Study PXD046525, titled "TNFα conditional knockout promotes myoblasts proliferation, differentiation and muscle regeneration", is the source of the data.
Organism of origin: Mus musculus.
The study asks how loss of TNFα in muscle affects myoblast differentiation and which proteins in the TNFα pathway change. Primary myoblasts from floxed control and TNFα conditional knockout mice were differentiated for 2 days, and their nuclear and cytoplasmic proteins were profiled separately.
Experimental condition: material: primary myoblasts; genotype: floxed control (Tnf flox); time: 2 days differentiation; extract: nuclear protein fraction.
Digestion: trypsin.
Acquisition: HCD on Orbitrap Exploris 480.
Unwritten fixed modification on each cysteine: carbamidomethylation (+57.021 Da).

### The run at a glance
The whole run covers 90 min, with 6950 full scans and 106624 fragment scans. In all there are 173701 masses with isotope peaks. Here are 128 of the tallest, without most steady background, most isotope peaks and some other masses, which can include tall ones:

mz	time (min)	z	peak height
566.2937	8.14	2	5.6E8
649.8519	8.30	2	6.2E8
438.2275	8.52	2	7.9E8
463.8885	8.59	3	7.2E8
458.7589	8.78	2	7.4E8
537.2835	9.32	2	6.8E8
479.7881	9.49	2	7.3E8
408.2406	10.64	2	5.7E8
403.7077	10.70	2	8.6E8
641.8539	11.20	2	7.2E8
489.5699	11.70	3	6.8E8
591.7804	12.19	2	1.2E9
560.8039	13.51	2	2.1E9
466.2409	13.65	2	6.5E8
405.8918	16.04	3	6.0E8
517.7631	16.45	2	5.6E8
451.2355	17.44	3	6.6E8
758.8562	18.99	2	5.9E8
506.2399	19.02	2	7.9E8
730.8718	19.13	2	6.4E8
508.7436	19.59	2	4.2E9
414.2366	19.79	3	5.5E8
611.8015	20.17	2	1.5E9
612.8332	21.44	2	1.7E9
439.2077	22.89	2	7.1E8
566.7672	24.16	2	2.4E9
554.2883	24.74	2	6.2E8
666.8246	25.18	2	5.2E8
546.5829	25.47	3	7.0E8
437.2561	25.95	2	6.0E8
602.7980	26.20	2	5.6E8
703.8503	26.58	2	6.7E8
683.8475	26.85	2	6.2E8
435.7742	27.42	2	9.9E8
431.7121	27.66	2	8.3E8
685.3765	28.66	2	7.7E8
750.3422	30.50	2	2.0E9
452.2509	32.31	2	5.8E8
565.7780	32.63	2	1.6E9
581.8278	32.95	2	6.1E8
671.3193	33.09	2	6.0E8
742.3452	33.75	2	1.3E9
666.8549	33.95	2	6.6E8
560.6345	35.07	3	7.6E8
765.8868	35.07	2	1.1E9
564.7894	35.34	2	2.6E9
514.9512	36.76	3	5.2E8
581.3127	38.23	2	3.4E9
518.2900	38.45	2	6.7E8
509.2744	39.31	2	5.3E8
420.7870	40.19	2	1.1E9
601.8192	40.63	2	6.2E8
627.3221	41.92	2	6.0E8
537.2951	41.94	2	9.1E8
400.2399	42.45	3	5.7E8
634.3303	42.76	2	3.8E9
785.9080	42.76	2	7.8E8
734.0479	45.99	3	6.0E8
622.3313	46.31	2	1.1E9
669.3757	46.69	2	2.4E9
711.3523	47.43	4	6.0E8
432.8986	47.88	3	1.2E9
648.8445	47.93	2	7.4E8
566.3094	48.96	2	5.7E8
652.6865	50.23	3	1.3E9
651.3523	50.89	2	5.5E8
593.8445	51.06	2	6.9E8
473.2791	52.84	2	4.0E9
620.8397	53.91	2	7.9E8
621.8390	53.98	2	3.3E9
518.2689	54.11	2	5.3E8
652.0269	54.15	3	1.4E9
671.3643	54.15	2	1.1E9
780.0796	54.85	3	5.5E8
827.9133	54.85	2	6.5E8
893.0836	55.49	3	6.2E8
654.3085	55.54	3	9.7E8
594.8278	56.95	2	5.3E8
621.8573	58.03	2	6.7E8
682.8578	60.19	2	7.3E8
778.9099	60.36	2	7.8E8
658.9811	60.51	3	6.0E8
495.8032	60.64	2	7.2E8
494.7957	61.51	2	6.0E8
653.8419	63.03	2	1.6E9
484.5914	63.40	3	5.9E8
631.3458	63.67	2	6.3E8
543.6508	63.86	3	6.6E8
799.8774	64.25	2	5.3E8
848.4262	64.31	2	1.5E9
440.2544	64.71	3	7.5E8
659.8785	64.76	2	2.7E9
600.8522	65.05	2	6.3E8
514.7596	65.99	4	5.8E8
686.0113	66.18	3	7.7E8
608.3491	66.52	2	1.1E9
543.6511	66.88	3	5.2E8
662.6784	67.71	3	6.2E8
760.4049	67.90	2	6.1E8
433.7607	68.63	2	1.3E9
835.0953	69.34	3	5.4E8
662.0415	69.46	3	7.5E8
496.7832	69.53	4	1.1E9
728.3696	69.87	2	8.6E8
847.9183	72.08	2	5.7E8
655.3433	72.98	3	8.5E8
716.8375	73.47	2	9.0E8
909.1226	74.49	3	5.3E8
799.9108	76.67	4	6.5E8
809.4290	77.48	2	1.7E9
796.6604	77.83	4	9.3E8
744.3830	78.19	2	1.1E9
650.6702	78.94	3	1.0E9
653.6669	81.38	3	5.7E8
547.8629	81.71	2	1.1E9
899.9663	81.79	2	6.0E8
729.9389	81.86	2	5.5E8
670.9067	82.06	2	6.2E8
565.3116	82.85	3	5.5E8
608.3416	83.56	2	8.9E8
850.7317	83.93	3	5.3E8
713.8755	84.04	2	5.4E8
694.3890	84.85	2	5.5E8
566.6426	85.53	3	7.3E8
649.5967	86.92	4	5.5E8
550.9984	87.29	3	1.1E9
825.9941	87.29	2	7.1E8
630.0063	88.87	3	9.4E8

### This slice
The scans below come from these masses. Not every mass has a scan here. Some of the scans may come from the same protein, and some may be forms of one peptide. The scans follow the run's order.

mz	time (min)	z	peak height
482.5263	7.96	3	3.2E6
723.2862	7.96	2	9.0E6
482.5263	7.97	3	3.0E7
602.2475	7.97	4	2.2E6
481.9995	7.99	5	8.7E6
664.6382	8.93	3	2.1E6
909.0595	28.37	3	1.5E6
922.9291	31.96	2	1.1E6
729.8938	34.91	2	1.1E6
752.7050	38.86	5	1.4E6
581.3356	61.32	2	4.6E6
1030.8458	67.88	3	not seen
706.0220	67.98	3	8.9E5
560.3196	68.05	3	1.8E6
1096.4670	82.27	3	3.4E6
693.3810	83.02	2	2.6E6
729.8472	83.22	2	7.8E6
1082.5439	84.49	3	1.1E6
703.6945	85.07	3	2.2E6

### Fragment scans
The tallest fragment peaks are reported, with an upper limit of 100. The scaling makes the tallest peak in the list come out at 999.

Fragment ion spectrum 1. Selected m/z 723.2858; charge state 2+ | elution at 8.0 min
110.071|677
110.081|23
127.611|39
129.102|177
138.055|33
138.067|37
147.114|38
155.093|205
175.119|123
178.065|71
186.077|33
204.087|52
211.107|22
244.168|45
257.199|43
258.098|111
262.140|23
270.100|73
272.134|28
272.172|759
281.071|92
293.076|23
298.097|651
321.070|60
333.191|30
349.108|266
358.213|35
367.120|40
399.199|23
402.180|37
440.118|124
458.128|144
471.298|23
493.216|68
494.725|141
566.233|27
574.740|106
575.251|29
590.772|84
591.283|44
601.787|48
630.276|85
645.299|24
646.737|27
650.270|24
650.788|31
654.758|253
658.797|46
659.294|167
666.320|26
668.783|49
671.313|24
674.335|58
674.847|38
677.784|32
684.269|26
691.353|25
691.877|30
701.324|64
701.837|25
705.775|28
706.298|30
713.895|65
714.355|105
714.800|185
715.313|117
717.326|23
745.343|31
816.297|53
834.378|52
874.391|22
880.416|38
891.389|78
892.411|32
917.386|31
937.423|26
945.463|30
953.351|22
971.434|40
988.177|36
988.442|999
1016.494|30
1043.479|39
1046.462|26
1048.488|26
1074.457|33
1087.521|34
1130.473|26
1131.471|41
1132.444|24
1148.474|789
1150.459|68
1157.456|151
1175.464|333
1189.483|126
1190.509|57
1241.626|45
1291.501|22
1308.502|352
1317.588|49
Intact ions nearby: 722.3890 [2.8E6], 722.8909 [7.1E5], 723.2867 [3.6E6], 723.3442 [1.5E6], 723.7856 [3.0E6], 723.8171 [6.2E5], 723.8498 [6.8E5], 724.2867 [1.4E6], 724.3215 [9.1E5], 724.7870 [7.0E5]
Annotated peaks: 175.12 y1, 333.19 y3, 493.22 y4, 630.28 y5, 891.39 y8, 988.44 y9, 494.73 y9(2+), 1148.47 y10, 574.74 y10(2+), 1308.50 y11, 654.76 y11(2+), 298.10 b2, 458.13 b3, 816.30 b7, 953.35 b8, 1130.47 y10-18, 566.23 y10-17(2+), 440.12 b3-18, 270.10 a2, 293.08 int. CC-28, 321.07 int. CC, 110.07 H immonium
Peptide call: HCCPGGFHCSAR
Confidence: very strong

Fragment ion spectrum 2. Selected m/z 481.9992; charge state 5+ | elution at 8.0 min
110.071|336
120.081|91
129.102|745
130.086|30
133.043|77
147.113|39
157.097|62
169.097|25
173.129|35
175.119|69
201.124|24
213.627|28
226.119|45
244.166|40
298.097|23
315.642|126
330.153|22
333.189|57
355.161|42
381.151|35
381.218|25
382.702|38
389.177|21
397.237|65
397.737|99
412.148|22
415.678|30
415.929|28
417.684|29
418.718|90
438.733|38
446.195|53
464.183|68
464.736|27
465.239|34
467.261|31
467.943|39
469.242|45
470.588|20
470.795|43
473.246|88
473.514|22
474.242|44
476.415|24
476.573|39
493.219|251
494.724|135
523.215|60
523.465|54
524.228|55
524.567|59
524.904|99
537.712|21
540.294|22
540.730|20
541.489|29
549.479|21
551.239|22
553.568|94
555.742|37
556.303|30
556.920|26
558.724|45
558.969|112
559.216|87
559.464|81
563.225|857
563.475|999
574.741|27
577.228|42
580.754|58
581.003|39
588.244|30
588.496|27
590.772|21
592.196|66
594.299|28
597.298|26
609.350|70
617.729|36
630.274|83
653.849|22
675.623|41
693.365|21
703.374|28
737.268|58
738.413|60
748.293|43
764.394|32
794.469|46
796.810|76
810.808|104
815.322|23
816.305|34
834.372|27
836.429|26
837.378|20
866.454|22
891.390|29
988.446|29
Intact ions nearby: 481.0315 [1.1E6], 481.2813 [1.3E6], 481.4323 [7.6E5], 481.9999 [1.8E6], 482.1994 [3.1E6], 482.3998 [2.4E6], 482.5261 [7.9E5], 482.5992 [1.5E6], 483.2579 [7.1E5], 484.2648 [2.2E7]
Relative to scan 1, this peptide measures about 960.40 Da heavier. Recurring here: that scan's y1, y3, y4, y5, y8, y9, y9(2+) and y10(2+).
Annotated peaks: 175.12 y1, 333.19 y3, 493.22 y4, 630.27 y5, 315.64 y5(2+), 389.18 y6(2+), 834.37 y7, 417.68 y7(2+), 891.39 y8, 446.20 y8(2+), 988.45 y9, 494.72 y9(2+), 330.15 y9(3+), 574.74 y10(2+), 553.57 y14(3+), 157.10 b2, 748.29 b6, 473.51 b11(3+), 815.32 b14(2+), 540.73 b9-18(2+), 129.10 a2, 592.20 int. CCRD, 110.07 H immonium, 120.08 F immonium, 133.04 C(cam) immonium
Peptide call: GVCCRDGRHCCPGGFHCSAR
Confidence: very strong

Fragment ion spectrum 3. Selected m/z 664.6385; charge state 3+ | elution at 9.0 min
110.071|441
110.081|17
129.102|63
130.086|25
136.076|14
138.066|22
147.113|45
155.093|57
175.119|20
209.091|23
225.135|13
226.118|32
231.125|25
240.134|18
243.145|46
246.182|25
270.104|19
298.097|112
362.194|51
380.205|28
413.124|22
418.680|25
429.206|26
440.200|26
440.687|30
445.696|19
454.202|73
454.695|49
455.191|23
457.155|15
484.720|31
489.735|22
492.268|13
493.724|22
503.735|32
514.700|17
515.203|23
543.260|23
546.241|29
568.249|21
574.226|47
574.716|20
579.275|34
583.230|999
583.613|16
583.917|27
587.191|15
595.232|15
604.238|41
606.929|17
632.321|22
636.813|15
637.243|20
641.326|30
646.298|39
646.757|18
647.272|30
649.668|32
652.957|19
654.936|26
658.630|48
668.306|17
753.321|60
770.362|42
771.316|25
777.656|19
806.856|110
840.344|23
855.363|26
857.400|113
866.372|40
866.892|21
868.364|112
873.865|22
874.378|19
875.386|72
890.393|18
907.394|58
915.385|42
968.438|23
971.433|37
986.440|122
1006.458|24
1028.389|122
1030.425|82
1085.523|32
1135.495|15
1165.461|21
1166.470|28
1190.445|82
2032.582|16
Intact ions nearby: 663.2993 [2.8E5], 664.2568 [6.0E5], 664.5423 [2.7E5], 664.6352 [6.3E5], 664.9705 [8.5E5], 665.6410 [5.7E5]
Annotated peaks: 147.11 y1, 246.18 y2, 641.33 y5, 770.36 y6, 857.40 y7, 429.21 y7(2+), 986.44 y8, 493.72 y8(2+), 1085.52 y9, 543.26 y9(2+), 806.86 y14(2+), 875.39 y15(2+), 243.15 b2, 380.21 b3, 418.68 b7(2+), 907.39 b8, 454.20 b8(2+), 1006.46 b9, 503.74 b9(2+), 1135.50 b10, 568.25 b10(2+), 873.87 b15(2+), 129.10 y1-18, 130.09 y1-17, 968.44 y8-18, 484.72 y8-18(2+), 866.37 y15-18(2+), 225.14 b2-18, 226.12 b2-17, 362.19 b3-18, 658.63 p-18(3+), 457.16 int. PDED, 110.07 H immonium
Peptide call: NKHPDEDAVESEEHEVK
Confidence: very strong

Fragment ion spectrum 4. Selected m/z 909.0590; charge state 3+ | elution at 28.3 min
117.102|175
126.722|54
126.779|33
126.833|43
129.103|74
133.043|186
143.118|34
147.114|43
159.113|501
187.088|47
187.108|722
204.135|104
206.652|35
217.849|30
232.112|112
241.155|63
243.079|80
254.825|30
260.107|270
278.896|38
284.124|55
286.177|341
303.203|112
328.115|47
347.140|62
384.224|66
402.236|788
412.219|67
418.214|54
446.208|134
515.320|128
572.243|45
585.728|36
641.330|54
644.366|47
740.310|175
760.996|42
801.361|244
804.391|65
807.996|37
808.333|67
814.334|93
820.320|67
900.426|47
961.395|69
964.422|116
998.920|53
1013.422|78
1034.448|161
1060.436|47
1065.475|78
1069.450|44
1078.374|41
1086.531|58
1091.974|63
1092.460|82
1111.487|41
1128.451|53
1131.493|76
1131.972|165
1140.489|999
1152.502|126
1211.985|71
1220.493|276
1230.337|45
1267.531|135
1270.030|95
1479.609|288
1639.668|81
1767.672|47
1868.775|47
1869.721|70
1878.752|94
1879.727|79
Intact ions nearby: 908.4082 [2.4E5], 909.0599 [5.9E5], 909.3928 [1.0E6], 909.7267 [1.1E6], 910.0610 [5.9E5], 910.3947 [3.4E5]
Annotated peaks: 147.11 y1, 204.14 y2, 402.24 y4, 515.32 y5, 644.37 y6, 804.39 y7, 964.42 y8, 1065.48 y9, 1152.50 y10, 1267.53 y11, 1479.61 y13, 740.31 y13(2+), 1639.67 y14, 820.32 y14(2+), 1767.67 y15, 1868.78 y16, 998.92 y17(2+), 1034.45 y18(2+), 1091.97 y19(2+), 1140.49 y20(2+), 1220.49 y21(2+), 1270.03 y22(2+), 187.11 b2, 286.18 b3, 446.21 b4, 1086.53 b10, 961.40 b17(2+), 129.10 y1-18, 384.22 y4-18, 1131.49 y20-18(2+), 1131.97 y20-17(2+), 1211.99 y21-17(2+), 159.11 a2, 418.21 a4, 232.11 int. VC-28, 260.11 int. VC, 284.12 int. PDA, 328.12 int. PDD, 412.22 int. PDAK, 641.33 int. PDAKTQ, 133.04 C(cam) immonium
Peptide call: SVVCPDAKTQCPDDSTCCELPTGK
Confidence: very strong

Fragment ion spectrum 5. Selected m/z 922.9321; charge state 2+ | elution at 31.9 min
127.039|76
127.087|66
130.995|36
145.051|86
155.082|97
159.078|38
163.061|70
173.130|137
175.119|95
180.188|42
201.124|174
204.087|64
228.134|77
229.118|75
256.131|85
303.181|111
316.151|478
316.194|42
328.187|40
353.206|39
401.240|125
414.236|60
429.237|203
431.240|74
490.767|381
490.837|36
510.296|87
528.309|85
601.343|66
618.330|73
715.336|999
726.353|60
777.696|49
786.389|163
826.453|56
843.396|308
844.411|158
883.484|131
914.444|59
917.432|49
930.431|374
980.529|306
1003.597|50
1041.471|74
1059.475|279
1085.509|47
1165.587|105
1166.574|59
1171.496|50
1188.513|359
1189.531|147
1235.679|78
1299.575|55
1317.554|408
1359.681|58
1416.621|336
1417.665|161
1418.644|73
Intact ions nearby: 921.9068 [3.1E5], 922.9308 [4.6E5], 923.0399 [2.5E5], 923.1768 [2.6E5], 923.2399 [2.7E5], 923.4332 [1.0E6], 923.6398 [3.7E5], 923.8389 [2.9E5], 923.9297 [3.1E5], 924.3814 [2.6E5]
Annotated peaks: 175.12 y1, 303.18 y2, 715.34 y6, 843.40 y8, 930.43 y9, 1188.51 y11, 1317.55 y12, 1416.62 y13, 201.12 b2, 316.15 b3, 429.24 b4, 528.31 b5, 786.39 b7, 1059.48 b10, 1171.50 y11-17, 510.30 b5-18, 1041.47 b10-18, 173.13 a2, 401.24 a4, 127.09 int. PG-28, 155.08 int. PG, 229.12 int. DI, 328.19 int. VDI
Peptide call: TVDIVEEESGAPGEEQR
Confidence: very strong

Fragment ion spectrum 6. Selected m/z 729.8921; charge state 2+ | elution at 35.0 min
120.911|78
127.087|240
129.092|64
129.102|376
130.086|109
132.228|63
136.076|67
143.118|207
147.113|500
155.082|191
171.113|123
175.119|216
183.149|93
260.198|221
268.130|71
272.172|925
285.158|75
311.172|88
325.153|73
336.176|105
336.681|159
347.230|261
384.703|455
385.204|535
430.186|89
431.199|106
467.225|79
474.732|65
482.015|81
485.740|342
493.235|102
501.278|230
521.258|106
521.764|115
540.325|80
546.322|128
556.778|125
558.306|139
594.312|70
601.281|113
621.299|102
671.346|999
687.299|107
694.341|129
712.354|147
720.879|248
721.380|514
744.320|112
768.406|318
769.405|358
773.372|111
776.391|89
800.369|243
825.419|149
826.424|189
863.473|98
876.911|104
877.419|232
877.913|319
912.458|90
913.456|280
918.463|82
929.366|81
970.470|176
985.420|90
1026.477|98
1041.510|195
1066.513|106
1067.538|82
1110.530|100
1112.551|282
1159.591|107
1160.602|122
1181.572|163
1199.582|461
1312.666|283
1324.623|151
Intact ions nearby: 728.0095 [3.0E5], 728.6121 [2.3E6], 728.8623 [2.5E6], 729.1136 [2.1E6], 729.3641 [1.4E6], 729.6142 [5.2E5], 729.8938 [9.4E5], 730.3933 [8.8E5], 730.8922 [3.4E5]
Annotated peaks: 147.11 y1, 260.20 y2, 347.23 y3, 546.32 y6, 601.28 b4, 800.37 b6, 913.46 b7, 970.47 b8, 485.74 b8(2+), 1041.51 b9, 521.26 b9(2+), 1112.55 b10, 556.78 b10(2+), 1199.58 b11, 1312.67 b12, 129.10 y1-18, 130.09 y1-17, 1181.57 b11-18, 720.88 p-18(2+), 721.38 p-17(2+), 521.76 b9(2+) isotope
Peptide call: RWEEAQLGAASLK
Confidence: very strong

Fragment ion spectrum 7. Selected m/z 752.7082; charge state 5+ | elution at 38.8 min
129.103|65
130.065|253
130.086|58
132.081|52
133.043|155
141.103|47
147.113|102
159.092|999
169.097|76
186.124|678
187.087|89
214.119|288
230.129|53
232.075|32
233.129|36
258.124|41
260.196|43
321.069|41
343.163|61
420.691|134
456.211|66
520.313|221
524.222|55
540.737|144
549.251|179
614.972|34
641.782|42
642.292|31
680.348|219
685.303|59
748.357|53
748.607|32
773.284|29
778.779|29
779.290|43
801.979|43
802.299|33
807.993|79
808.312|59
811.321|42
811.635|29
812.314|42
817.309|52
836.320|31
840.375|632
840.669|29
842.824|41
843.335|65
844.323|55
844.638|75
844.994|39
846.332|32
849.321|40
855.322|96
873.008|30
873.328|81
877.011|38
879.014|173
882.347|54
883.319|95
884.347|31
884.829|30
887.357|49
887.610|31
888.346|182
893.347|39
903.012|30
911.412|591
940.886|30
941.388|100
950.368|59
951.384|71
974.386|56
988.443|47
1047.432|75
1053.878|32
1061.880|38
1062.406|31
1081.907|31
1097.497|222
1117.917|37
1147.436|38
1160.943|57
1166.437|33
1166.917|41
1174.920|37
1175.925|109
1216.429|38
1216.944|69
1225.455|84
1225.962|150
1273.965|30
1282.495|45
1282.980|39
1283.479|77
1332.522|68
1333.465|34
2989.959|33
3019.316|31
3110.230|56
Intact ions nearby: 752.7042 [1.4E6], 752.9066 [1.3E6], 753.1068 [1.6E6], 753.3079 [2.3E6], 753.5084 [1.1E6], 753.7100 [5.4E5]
Annotated peaks: 147.11 y1, 260.20 y2, 520.31 y4, 680.35 y5, 840.38 y6, 420.69 y6(2+), 911.41 y7, 456.21 y7(2+), 1097.50 y8, 549.25 y8(2+), 214.12 b2, 343.16 b3, 778.78 b13(2+), 842.82 b14(2+), 893.35 b15(2+), 1174.92 b19(2+), 836.32 b21(3+), 1282.50 b22(2+), 855.32 b22(3+), 888.35 b23(3+), 950.37 b24(3+), 129.10 y1-18, 130.09 y1-17, 540.74 y8-17(2+), 884.35 b15-18(2+), 884.83 b15-17(2+), 1166.44 b19-17(2+), 1273.97 b22-17(2+), 186.12 a2, 230.13 int. WA-28, 232.08 int. AC, 258.12 int. WA, 321.07 int. CC, 133.04 C(cam) immonium, 159.09 W immonium
Peptide call: NVECGEGHFCHDNQTCCKDSAGVWACCPYLK
Confidence: very strong

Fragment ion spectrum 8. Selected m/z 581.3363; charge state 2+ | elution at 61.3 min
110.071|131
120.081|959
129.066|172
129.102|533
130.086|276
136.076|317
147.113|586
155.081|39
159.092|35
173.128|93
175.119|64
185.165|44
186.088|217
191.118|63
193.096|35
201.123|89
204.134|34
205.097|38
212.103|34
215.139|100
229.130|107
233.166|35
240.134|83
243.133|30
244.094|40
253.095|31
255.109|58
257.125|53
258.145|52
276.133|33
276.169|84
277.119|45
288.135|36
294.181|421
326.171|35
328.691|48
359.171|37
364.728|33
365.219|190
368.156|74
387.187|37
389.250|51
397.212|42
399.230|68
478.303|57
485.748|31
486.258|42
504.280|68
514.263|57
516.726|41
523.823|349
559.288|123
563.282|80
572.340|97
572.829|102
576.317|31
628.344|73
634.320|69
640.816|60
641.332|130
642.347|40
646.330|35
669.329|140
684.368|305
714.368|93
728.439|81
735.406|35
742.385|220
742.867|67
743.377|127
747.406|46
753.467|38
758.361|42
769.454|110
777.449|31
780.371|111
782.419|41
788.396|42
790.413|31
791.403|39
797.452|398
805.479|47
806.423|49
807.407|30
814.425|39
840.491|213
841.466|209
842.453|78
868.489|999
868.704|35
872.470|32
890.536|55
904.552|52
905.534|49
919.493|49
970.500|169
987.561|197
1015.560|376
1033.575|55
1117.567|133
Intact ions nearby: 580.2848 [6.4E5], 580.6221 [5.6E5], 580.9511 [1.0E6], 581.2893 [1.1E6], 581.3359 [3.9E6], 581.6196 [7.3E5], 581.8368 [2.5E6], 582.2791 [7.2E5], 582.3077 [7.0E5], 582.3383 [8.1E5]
Annotated peaks: 147.11 y1, 294.18 y2, 365.22 y3, 478.30 y4, 777.45 y7, 890.54 y8, 523.82 y9(2+), 514.26 b4, 684.37 b6, 797.45 b7, 399.23 b7(2+), 868.49 b8, 1015.56 b9, 129.10 y1-18, 130.09 y1-17, 255.11 b2-17, 769.45 a7, 840.49 a8, 987.56 a9, 215.14 int. LE-28, 243.13 int. LE, 120.08 F immonium
Peptide call: DRLEGLLAFK
Confidence: very strong
Likely co-fragmented peptide: GAGAFGYFEVTHDITR (3+), giving 129.07 b2, 175.12 y1, 186.09 b3, 257.13 b4, 276.17 y2, 389.25 y3, 504.28 y4, 742.39 y6, 970.50 y8, 1117.57 y9

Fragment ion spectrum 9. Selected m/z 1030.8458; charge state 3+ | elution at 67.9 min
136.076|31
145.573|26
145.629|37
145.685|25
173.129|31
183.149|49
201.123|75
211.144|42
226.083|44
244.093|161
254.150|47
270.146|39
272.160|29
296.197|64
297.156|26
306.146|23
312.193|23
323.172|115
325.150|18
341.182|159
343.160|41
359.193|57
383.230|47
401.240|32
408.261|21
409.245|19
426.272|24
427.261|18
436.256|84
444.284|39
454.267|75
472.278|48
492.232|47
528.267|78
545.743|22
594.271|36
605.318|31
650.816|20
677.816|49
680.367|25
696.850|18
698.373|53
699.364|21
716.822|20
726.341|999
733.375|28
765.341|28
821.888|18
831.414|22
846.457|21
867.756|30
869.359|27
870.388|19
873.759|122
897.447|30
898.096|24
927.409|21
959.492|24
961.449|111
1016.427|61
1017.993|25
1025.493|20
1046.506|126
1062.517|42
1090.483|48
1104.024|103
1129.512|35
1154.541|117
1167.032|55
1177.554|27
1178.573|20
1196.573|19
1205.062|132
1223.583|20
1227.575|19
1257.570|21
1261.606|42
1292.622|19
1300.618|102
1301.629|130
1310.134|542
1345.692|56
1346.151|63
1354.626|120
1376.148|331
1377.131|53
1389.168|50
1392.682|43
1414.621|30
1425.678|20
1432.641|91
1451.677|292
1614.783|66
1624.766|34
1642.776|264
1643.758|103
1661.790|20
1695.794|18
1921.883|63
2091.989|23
Annotated peaks: 492.23 y4, 605.32 y5, 733.38 y6, 846.46 y7, 1177.55 y10, 1392.68 y12, 696.85 y12(2+), 1695.79 y15, 1921.88 y17, 961.45 y17(2+), 1017.99 y18(2+), 2091.99 y19, 1046.51 y19(2+), 1104.02 y20(2+), 1154.54 y21(2+), 1205.06 y22(2+), 1261.61 y23(2+), 1310.13 y24(2+), 1389.17 y26(2+), 201.12 b2, 401.24 b4, 472.28 b5, 1301.63 y24-17(2+), 296.20 b3-18, 383.23 b4-18, 454.27 b5-18, 173.13 a2, 444.28 a5, 254.15 int. LSA-18, 272.16 int. LSA, 312.19 int. PLT, 359.19 int. SLSA, 528.27 int. PLTTN(deam)
Peptide call: LSLSAPLTTN(deam)GLPESTDSKDSELQLSEEK
Confidence: very strong

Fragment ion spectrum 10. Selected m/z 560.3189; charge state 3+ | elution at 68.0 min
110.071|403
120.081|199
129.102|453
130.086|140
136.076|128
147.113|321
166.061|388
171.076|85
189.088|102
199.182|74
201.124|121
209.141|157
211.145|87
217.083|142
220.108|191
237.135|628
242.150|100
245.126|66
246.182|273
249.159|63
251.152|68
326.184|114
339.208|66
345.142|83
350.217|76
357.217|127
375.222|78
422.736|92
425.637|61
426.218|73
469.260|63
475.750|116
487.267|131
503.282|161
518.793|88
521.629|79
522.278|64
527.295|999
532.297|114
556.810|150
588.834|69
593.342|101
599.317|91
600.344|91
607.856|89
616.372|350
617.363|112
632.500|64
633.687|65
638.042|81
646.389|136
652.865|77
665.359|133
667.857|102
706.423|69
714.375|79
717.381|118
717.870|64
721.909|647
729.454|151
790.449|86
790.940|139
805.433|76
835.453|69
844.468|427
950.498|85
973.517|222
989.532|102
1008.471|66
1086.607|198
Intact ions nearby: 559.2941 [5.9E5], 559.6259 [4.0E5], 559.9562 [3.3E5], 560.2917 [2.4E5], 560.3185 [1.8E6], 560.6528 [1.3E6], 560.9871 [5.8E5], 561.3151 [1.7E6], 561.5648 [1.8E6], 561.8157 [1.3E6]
Annotated peaks: 147.11 y1, 246.18 y2, 375.22 y3, 503.28 y4, 616.37 y5, 729.45 y6, 844.47 y7, 422.74 y7(2+), 973.52 y8, 487.27 y8(2+), 1086.61 y9, 607.86 y10(2+), 665.36 y11(2+), 721.91 y12(2+), 790.45 y13(2+), 527.30 y13(3+), 237.14 b2, 350.22 b3, 593.34 b5, 706.42 b6, 835.45 b7, 950.50 b8, 475.75 b8(2+), 532.30 b9(2+), 588.83 b10(2+), 652.87 b11(2+), 717.38 b12(2+), 129.10 y1-18, 130.09 y1-17, 357.22 y3-18, 209.14 a2, 242.15 int. LQ, 251.15 int. HI, 110.07 H immonium
Peptide call: VHIDKLEDILQEVK
Confidence: very strong

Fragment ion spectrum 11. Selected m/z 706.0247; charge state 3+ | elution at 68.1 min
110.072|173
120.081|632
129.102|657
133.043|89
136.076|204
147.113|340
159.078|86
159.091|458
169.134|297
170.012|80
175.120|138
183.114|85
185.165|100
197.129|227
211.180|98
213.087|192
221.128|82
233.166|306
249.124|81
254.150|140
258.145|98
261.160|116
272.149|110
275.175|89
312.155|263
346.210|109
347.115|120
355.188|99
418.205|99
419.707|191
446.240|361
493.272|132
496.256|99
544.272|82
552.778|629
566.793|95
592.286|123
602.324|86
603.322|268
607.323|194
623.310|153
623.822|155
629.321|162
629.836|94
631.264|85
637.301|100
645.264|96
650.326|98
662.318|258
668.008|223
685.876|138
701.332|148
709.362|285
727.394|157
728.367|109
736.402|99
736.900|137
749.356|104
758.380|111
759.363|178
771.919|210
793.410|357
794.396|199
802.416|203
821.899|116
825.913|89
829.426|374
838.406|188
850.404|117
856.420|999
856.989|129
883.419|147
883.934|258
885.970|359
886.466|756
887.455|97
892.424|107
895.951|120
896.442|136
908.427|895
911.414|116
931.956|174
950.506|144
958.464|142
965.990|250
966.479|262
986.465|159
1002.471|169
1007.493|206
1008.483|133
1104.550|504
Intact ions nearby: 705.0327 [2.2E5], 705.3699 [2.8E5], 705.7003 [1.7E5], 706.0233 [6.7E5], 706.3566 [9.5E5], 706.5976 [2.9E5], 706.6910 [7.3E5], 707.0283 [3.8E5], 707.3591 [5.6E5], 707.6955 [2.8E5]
Annotated peaks: 147.11 y1, 275.18 y2, 346.21 y3, 493.27 y4, 607.32 y5, 793.41 y6, 908.43 y7, 1007.49 y8, 1104.55 y9, 552.78 y9(2+), 883.42 y16(2+), 931.96 y17(2+), 254.15 b3, 602.32 b7, 258.15 y2-17, 544.27 y9-17(2+), 749.36 y13-17(2+), 825.91 y15-18(2+), 129.10 a2, 312.16 int. PVD, 446.24 int. PPPPG, 120.08 F immonium, 159.09 W immonium
Peptide call: GVPPPPGPPSEPVDWNFAQK
Confidence: very strong

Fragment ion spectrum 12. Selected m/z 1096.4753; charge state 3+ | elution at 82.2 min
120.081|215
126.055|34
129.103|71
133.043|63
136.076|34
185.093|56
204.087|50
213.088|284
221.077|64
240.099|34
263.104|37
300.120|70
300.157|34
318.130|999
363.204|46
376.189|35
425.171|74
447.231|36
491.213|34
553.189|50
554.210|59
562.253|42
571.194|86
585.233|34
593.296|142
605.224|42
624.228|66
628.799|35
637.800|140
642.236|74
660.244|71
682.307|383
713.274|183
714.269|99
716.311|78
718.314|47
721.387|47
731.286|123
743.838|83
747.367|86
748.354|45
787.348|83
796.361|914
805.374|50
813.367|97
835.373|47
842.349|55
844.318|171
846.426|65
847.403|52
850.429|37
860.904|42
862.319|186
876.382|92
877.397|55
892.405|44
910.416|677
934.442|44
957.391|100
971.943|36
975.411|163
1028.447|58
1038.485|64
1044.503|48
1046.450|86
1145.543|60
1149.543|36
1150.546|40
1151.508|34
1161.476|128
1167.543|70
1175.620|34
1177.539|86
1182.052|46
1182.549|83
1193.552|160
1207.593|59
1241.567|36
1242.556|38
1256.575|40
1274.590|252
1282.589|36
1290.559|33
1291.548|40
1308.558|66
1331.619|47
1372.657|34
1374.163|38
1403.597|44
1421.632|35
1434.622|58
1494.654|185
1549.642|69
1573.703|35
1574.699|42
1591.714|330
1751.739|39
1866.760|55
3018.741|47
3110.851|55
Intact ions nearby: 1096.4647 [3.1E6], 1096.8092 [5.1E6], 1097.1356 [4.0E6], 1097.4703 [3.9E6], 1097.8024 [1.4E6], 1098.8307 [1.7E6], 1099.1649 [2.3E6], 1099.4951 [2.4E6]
Annotated peaks: 221.08 y2, 318.13 y3, 716.31 y7, 813.37 y8, 910.42 y9, 1167.54 y11, 1282.59 y12, 1494.65 y14, 1591.71 y15, 796.36 y15(2+), 1751.74 y16, 876.38 y16(2+), 1866.76 y17, 660.24 b6, 731.29 b7, 862.32 b8, 975.41 b9, 1046.45 b10, 1161.48 b11, 1308.56 b12, 1421.63 b13, 300.12 y3-18, 892.41 y9-18, 1149.54 y11-18, 1150.55 y11-17, 1573.70 y15-18, 1574.70 y15-17, 787.35 y15-18(2+), 240.10 b2-18, 571.19 b5-18, 642.24 b6-18, 713.27 b7-18, 714.27 b7-17, 844.32 b8-18, 957.39 b9-18, 1028.45 b10-18, 1403.60 b13-18, 185.09 int. PD-28, 213.09 int. PD, 263.10 int. DF, 300.16 int. LAD, 363.20 int. PPPA, 376.19 int. DFI, 491.21 int. DFID, 554.21 int. PPDDE, 593.30 int. PPPATE, 682.31 int. PPDDEK, 120.08 F immonium, 133.04 C(cam) immonium
Peptide call: EQDDTAAMLADFIDCPPDDEKPPPATEPDS
Confidence: strong

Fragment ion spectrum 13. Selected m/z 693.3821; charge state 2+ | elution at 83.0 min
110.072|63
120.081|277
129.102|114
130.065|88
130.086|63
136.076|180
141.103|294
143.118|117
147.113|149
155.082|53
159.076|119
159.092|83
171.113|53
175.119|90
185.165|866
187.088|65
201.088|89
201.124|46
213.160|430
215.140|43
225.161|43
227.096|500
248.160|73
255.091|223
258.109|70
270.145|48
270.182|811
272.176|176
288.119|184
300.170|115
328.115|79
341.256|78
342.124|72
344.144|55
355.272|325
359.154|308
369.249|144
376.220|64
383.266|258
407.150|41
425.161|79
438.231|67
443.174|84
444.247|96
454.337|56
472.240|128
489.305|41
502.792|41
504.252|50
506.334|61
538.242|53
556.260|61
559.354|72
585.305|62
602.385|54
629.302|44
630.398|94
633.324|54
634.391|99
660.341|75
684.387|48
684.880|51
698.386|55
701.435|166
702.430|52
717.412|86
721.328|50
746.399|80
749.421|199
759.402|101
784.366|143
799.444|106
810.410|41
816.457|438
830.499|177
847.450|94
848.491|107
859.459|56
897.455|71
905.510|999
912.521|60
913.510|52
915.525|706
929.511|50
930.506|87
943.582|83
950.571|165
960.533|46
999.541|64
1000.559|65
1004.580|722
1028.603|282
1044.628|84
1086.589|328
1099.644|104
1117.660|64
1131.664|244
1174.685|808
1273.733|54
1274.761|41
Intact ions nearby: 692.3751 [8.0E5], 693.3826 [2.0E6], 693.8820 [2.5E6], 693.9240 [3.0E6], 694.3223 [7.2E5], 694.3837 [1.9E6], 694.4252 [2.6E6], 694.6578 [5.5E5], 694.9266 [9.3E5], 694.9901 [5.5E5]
Annotated peaks: 147.11 y1, 438.23 y4, 585.31 y5, 698.39 y6, 799.44 y7, 912.52 y8, 999.54 y9, 1086.59 y10, 300.17 b2, 129.10 y1-18, 130.09 y1-17, 930.51 b8-18, 272.18 a2, 120.08 F immonium, 136.08 Y immonium, 159.09 W immonium
Peptide call: LWSSLTLFGAYK
Confidence: strong
Likely co-fragmented peptide: TGEAIVDAALSALR (2+), giving 159.08 b2, 175.12 y1, 288.12 b3, 359.15 b4, 472.24 b5, 559.35 y5, 630.40 y6, 701.44 y7, 816.46 y8, 915.53 y9, 1099.64 y11

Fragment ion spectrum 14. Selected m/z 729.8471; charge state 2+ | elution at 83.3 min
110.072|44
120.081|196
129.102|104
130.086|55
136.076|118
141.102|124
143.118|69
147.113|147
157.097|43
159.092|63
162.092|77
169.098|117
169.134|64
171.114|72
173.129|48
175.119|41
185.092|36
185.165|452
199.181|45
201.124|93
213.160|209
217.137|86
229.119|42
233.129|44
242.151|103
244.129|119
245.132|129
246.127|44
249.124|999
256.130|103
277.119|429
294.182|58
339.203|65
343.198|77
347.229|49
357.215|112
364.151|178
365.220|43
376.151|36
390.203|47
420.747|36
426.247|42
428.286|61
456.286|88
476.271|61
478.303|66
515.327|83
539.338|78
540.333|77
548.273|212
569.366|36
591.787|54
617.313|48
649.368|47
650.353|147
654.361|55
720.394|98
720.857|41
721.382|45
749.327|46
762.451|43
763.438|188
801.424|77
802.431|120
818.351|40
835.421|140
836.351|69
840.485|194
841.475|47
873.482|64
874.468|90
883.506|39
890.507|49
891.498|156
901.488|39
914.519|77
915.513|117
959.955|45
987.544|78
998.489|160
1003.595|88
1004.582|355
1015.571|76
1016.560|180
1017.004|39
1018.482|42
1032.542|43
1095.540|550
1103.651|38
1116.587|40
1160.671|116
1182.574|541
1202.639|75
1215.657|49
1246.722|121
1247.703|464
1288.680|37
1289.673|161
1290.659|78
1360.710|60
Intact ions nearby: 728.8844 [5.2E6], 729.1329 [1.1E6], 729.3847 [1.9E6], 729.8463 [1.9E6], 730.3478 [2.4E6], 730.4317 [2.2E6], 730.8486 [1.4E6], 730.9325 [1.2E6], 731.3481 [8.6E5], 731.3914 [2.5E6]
Annotated peaks: 147.11 y1, 294.18 y2, 365.22 y3, 478.30 y4, 1182.57 y10, 591.79 y10(2+), 277.12 b2, 390.20 b3, 129.10 y1-18, 130.09 y1-17, 249.12 a2, 120.08 F immonium
Peptide call: FEIM(ox)GEEEIAFK
Confidence: very strong

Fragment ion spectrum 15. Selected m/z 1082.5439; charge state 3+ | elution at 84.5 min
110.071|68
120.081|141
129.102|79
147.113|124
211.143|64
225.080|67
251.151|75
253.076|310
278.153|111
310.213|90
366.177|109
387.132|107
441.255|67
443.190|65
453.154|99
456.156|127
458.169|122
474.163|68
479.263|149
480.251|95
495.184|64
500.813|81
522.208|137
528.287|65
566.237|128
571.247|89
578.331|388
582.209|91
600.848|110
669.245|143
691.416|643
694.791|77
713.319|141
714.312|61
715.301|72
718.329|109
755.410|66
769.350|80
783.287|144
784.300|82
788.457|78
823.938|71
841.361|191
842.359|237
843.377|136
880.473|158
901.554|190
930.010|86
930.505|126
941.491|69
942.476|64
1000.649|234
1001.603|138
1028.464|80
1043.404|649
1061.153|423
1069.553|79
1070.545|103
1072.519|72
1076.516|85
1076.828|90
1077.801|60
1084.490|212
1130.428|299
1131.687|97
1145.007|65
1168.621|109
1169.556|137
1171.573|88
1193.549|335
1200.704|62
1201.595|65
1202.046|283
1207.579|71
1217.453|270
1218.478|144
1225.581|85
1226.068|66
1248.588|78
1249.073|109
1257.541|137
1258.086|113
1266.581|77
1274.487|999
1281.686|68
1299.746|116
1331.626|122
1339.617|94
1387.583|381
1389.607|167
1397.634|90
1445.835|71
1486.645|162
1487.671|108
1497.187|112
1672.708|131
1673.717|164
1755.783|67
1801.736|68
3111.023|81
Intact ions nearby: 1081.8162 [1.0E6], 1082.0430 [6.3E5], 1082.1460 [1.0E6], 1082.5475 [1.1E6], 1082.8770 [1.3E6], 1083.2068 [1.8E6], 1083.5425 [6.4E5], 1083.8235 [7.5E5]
Annotated peaks: 495.18 y3, 582.21 y4, 669.25 y5, 783.29 y6, 1043.40 y8, 522.21 y8(2+), 1130.43 y9, 1217.45 y10, 1274.49 y11, 1387.58 y12, 1486.65 y13, 1672.71 y15, 251.15 b2, 366.18 b3, 479.26 b4, 578.33 b5, 691.42 b6, 788.46 b7, 901.55 b8, 500.81 b9(2+), 1445.84 b13, 880.47 b16(2+), 930.01 b17(2+), 600.85 b11-18(2+), 1299.75 b12-18, 1076.52 p-18(3+), 211.14 int. LP, 310.21 int. VLP, 441.26 int. PLVM, 443.19 int. QQGE, 528.29 int. PLVMS, 110.07 H immonium, 930.51 b17(2+) isotope, 1673.72 y15 isotope
Peptide call: LHDLVLPLVMSVQQGEVLGSSPYNSSCCR
Confidence: strong

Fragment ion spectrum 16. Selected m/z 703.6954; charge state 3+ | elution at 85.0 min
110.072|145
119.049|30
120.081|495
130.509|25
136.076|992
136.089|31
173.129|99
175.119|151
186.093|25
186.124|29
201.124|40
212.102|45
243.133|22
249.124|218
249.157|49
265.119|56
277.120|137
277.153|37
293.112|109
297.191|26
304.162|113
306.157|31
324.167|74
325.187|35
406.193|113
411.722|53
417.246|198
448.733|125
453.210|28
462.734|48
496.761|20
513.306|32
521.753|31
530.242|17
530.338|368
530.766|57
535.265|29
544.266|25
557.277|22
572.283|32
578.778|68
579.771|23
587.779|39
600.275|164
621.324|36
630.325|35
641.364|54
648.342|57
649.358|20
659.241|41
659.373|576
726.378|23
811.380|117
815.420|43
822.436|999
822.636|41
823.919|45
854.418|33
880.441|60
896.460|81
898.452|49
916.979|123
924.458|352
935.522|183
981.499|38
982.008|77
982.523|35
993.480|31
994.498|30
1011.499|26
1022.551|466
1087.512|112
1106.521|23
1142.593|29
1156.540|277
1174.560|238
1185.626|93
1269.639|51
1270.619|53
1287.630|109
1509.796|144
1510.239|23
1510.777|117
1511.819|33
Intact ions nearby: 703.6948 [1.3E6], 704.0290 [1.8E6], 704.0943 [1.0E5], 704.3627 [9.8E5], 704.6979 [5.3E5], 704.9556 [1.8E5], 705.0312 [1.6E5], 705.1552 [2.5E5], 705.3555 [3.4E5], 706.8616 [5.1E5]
Annotated peaks: 175.12 y1, 304.16 y2, 417.25 y3, 530.34 y4, 659.37 y5, 822.44 y6, 411.72 y6(2+), 935.52 y7, 1022.55 y8, 1185.63 y9, 1509.80 y12, 823.92 y13(2+), 916.98 y15(2+), 981.50 y16(2+), 277.12 b2, 600.28 b5, 811.38 b7, 406.19 b7(2+), 924.46 b8, 462.73 b8(2+), 1087.51 b9, 544.27 b9(2+), 1174.56 b10, 587.78 b10(2+), 1287.63 b11, 513.31 y4-17, 641.36 y5-18, 815.42 y13-17(2+), 535.27 b9-18(2+), 1156.54 b10-18, 578.78 b10-18(2+), 1269.64 b11-18, 1270.62 b11-17, 249.12 a2, 572.28 a5, 896.46 a8, 173.13 int. SI-28, 201.12 int. SI, 212.10 int. PN, 243.13 int. EL, 265.12 int. YE-28, 277.15 int. IY, 293.11 int. YE, 306.16 int. SVH-18, 324.17 int. SVH, 325.19 int. PNI, 453.21 int. ESVH, 110.07 H immonium, 120.08 F immonium, 136.08 Y immonium, 982.01 y16(2+) isotope
Peptide call: FESVHPNIYSIYELLER
Confidence: very strong

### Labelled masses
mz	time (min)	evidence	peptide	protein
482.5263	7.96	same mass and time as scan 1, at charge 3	HCCPGGFHCSAR	Grn
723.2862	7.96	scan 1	HCCPGGFHCSAR	Grn
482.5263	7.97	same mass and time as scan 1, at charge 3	HCCPGGFHCSAR	Grn
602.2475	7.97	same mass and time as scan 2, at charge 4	GVCCRDGRHCCPGGFHCSAR	Grn
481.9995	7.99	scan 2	GVCCRDGRHCCPGGFHCSAR	Grn
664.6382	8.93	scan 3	NKHPDEDAVESEEHEVK	Ppp4r2
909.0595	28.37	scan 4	SVVCPDAKTQCPDDSTCCELPTGK	Grn
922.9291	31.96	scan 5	TVDIVEEESGAPGEEQR	Dhx16
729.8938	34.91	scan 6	RWEEAQLGAASLK	Dhx16
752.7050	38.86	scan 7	NVECGEGHFCHDNQTCCKDSAGVWACCPYLK	Grn
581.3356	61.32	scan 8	DRLEGLLAFK	Auh
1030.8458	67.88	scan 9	LSLSAPLTTN(deam)GLPESTDSKDSELQLSEEK	Ppp4r2
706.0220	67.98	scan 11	GVPPPPGPPSEPVDWNFAQK	Kif1c
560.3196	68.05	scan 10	VHIDKLEDILQEVK	a variant or close relative of Kif1c
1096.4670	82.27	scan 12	EQDDTAAMLADFIDCPPDDEKPPPATEPDS	Pelp1
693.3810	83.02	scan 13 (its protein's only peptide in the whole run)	LWSSLTLFGAYK	Rpp14 (rests on one peptide)
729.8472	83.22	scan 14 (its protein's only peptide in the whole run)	FEIM(ox)GEEEIAFK	Gnptab (rests on one peptide)
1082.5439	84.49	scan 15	LHDLVLPLVMSVQQGEVLGSSPYNSSCCR	Pelp1
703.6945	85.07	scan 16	FESVHPNIYSIYELLER	Agap1

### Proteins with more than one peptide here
- Scans 1, 2, 4 and 7: 4 peptides of Progranulin (Grn, P28798). These scans cover residues 204-227 and 514-564 of its 589 residues.
- Scans 3 and 9: 2 peptides of Serine/threonine-protein phosphatase 4 regulatory subunit 2 (Ppp4r2, Q0VGB7). These scans cover residues 182-210 and 230-246 of its 417 residues.
- Scans 5 and 6: 2 peptides of Pre-mRNA-splicing factor ATP-dependent RNA helicase DHX16 (Dhx16, Q921Y1). These scans cover residues 314-343 of its 1044 residues.
- Scans 10 and 11: 2 peptides of Kinesin-like protein KIF1C (Kif1c, O35071) or of its close relatives.
- Scans 12 and 15: 2 peptides of Proline-, glutamic acid- and leucine-rich protein 1 (Pelp1, Q9DBD5). These scans cover residues 549-577 and 1094-1123 of its 1123 residues.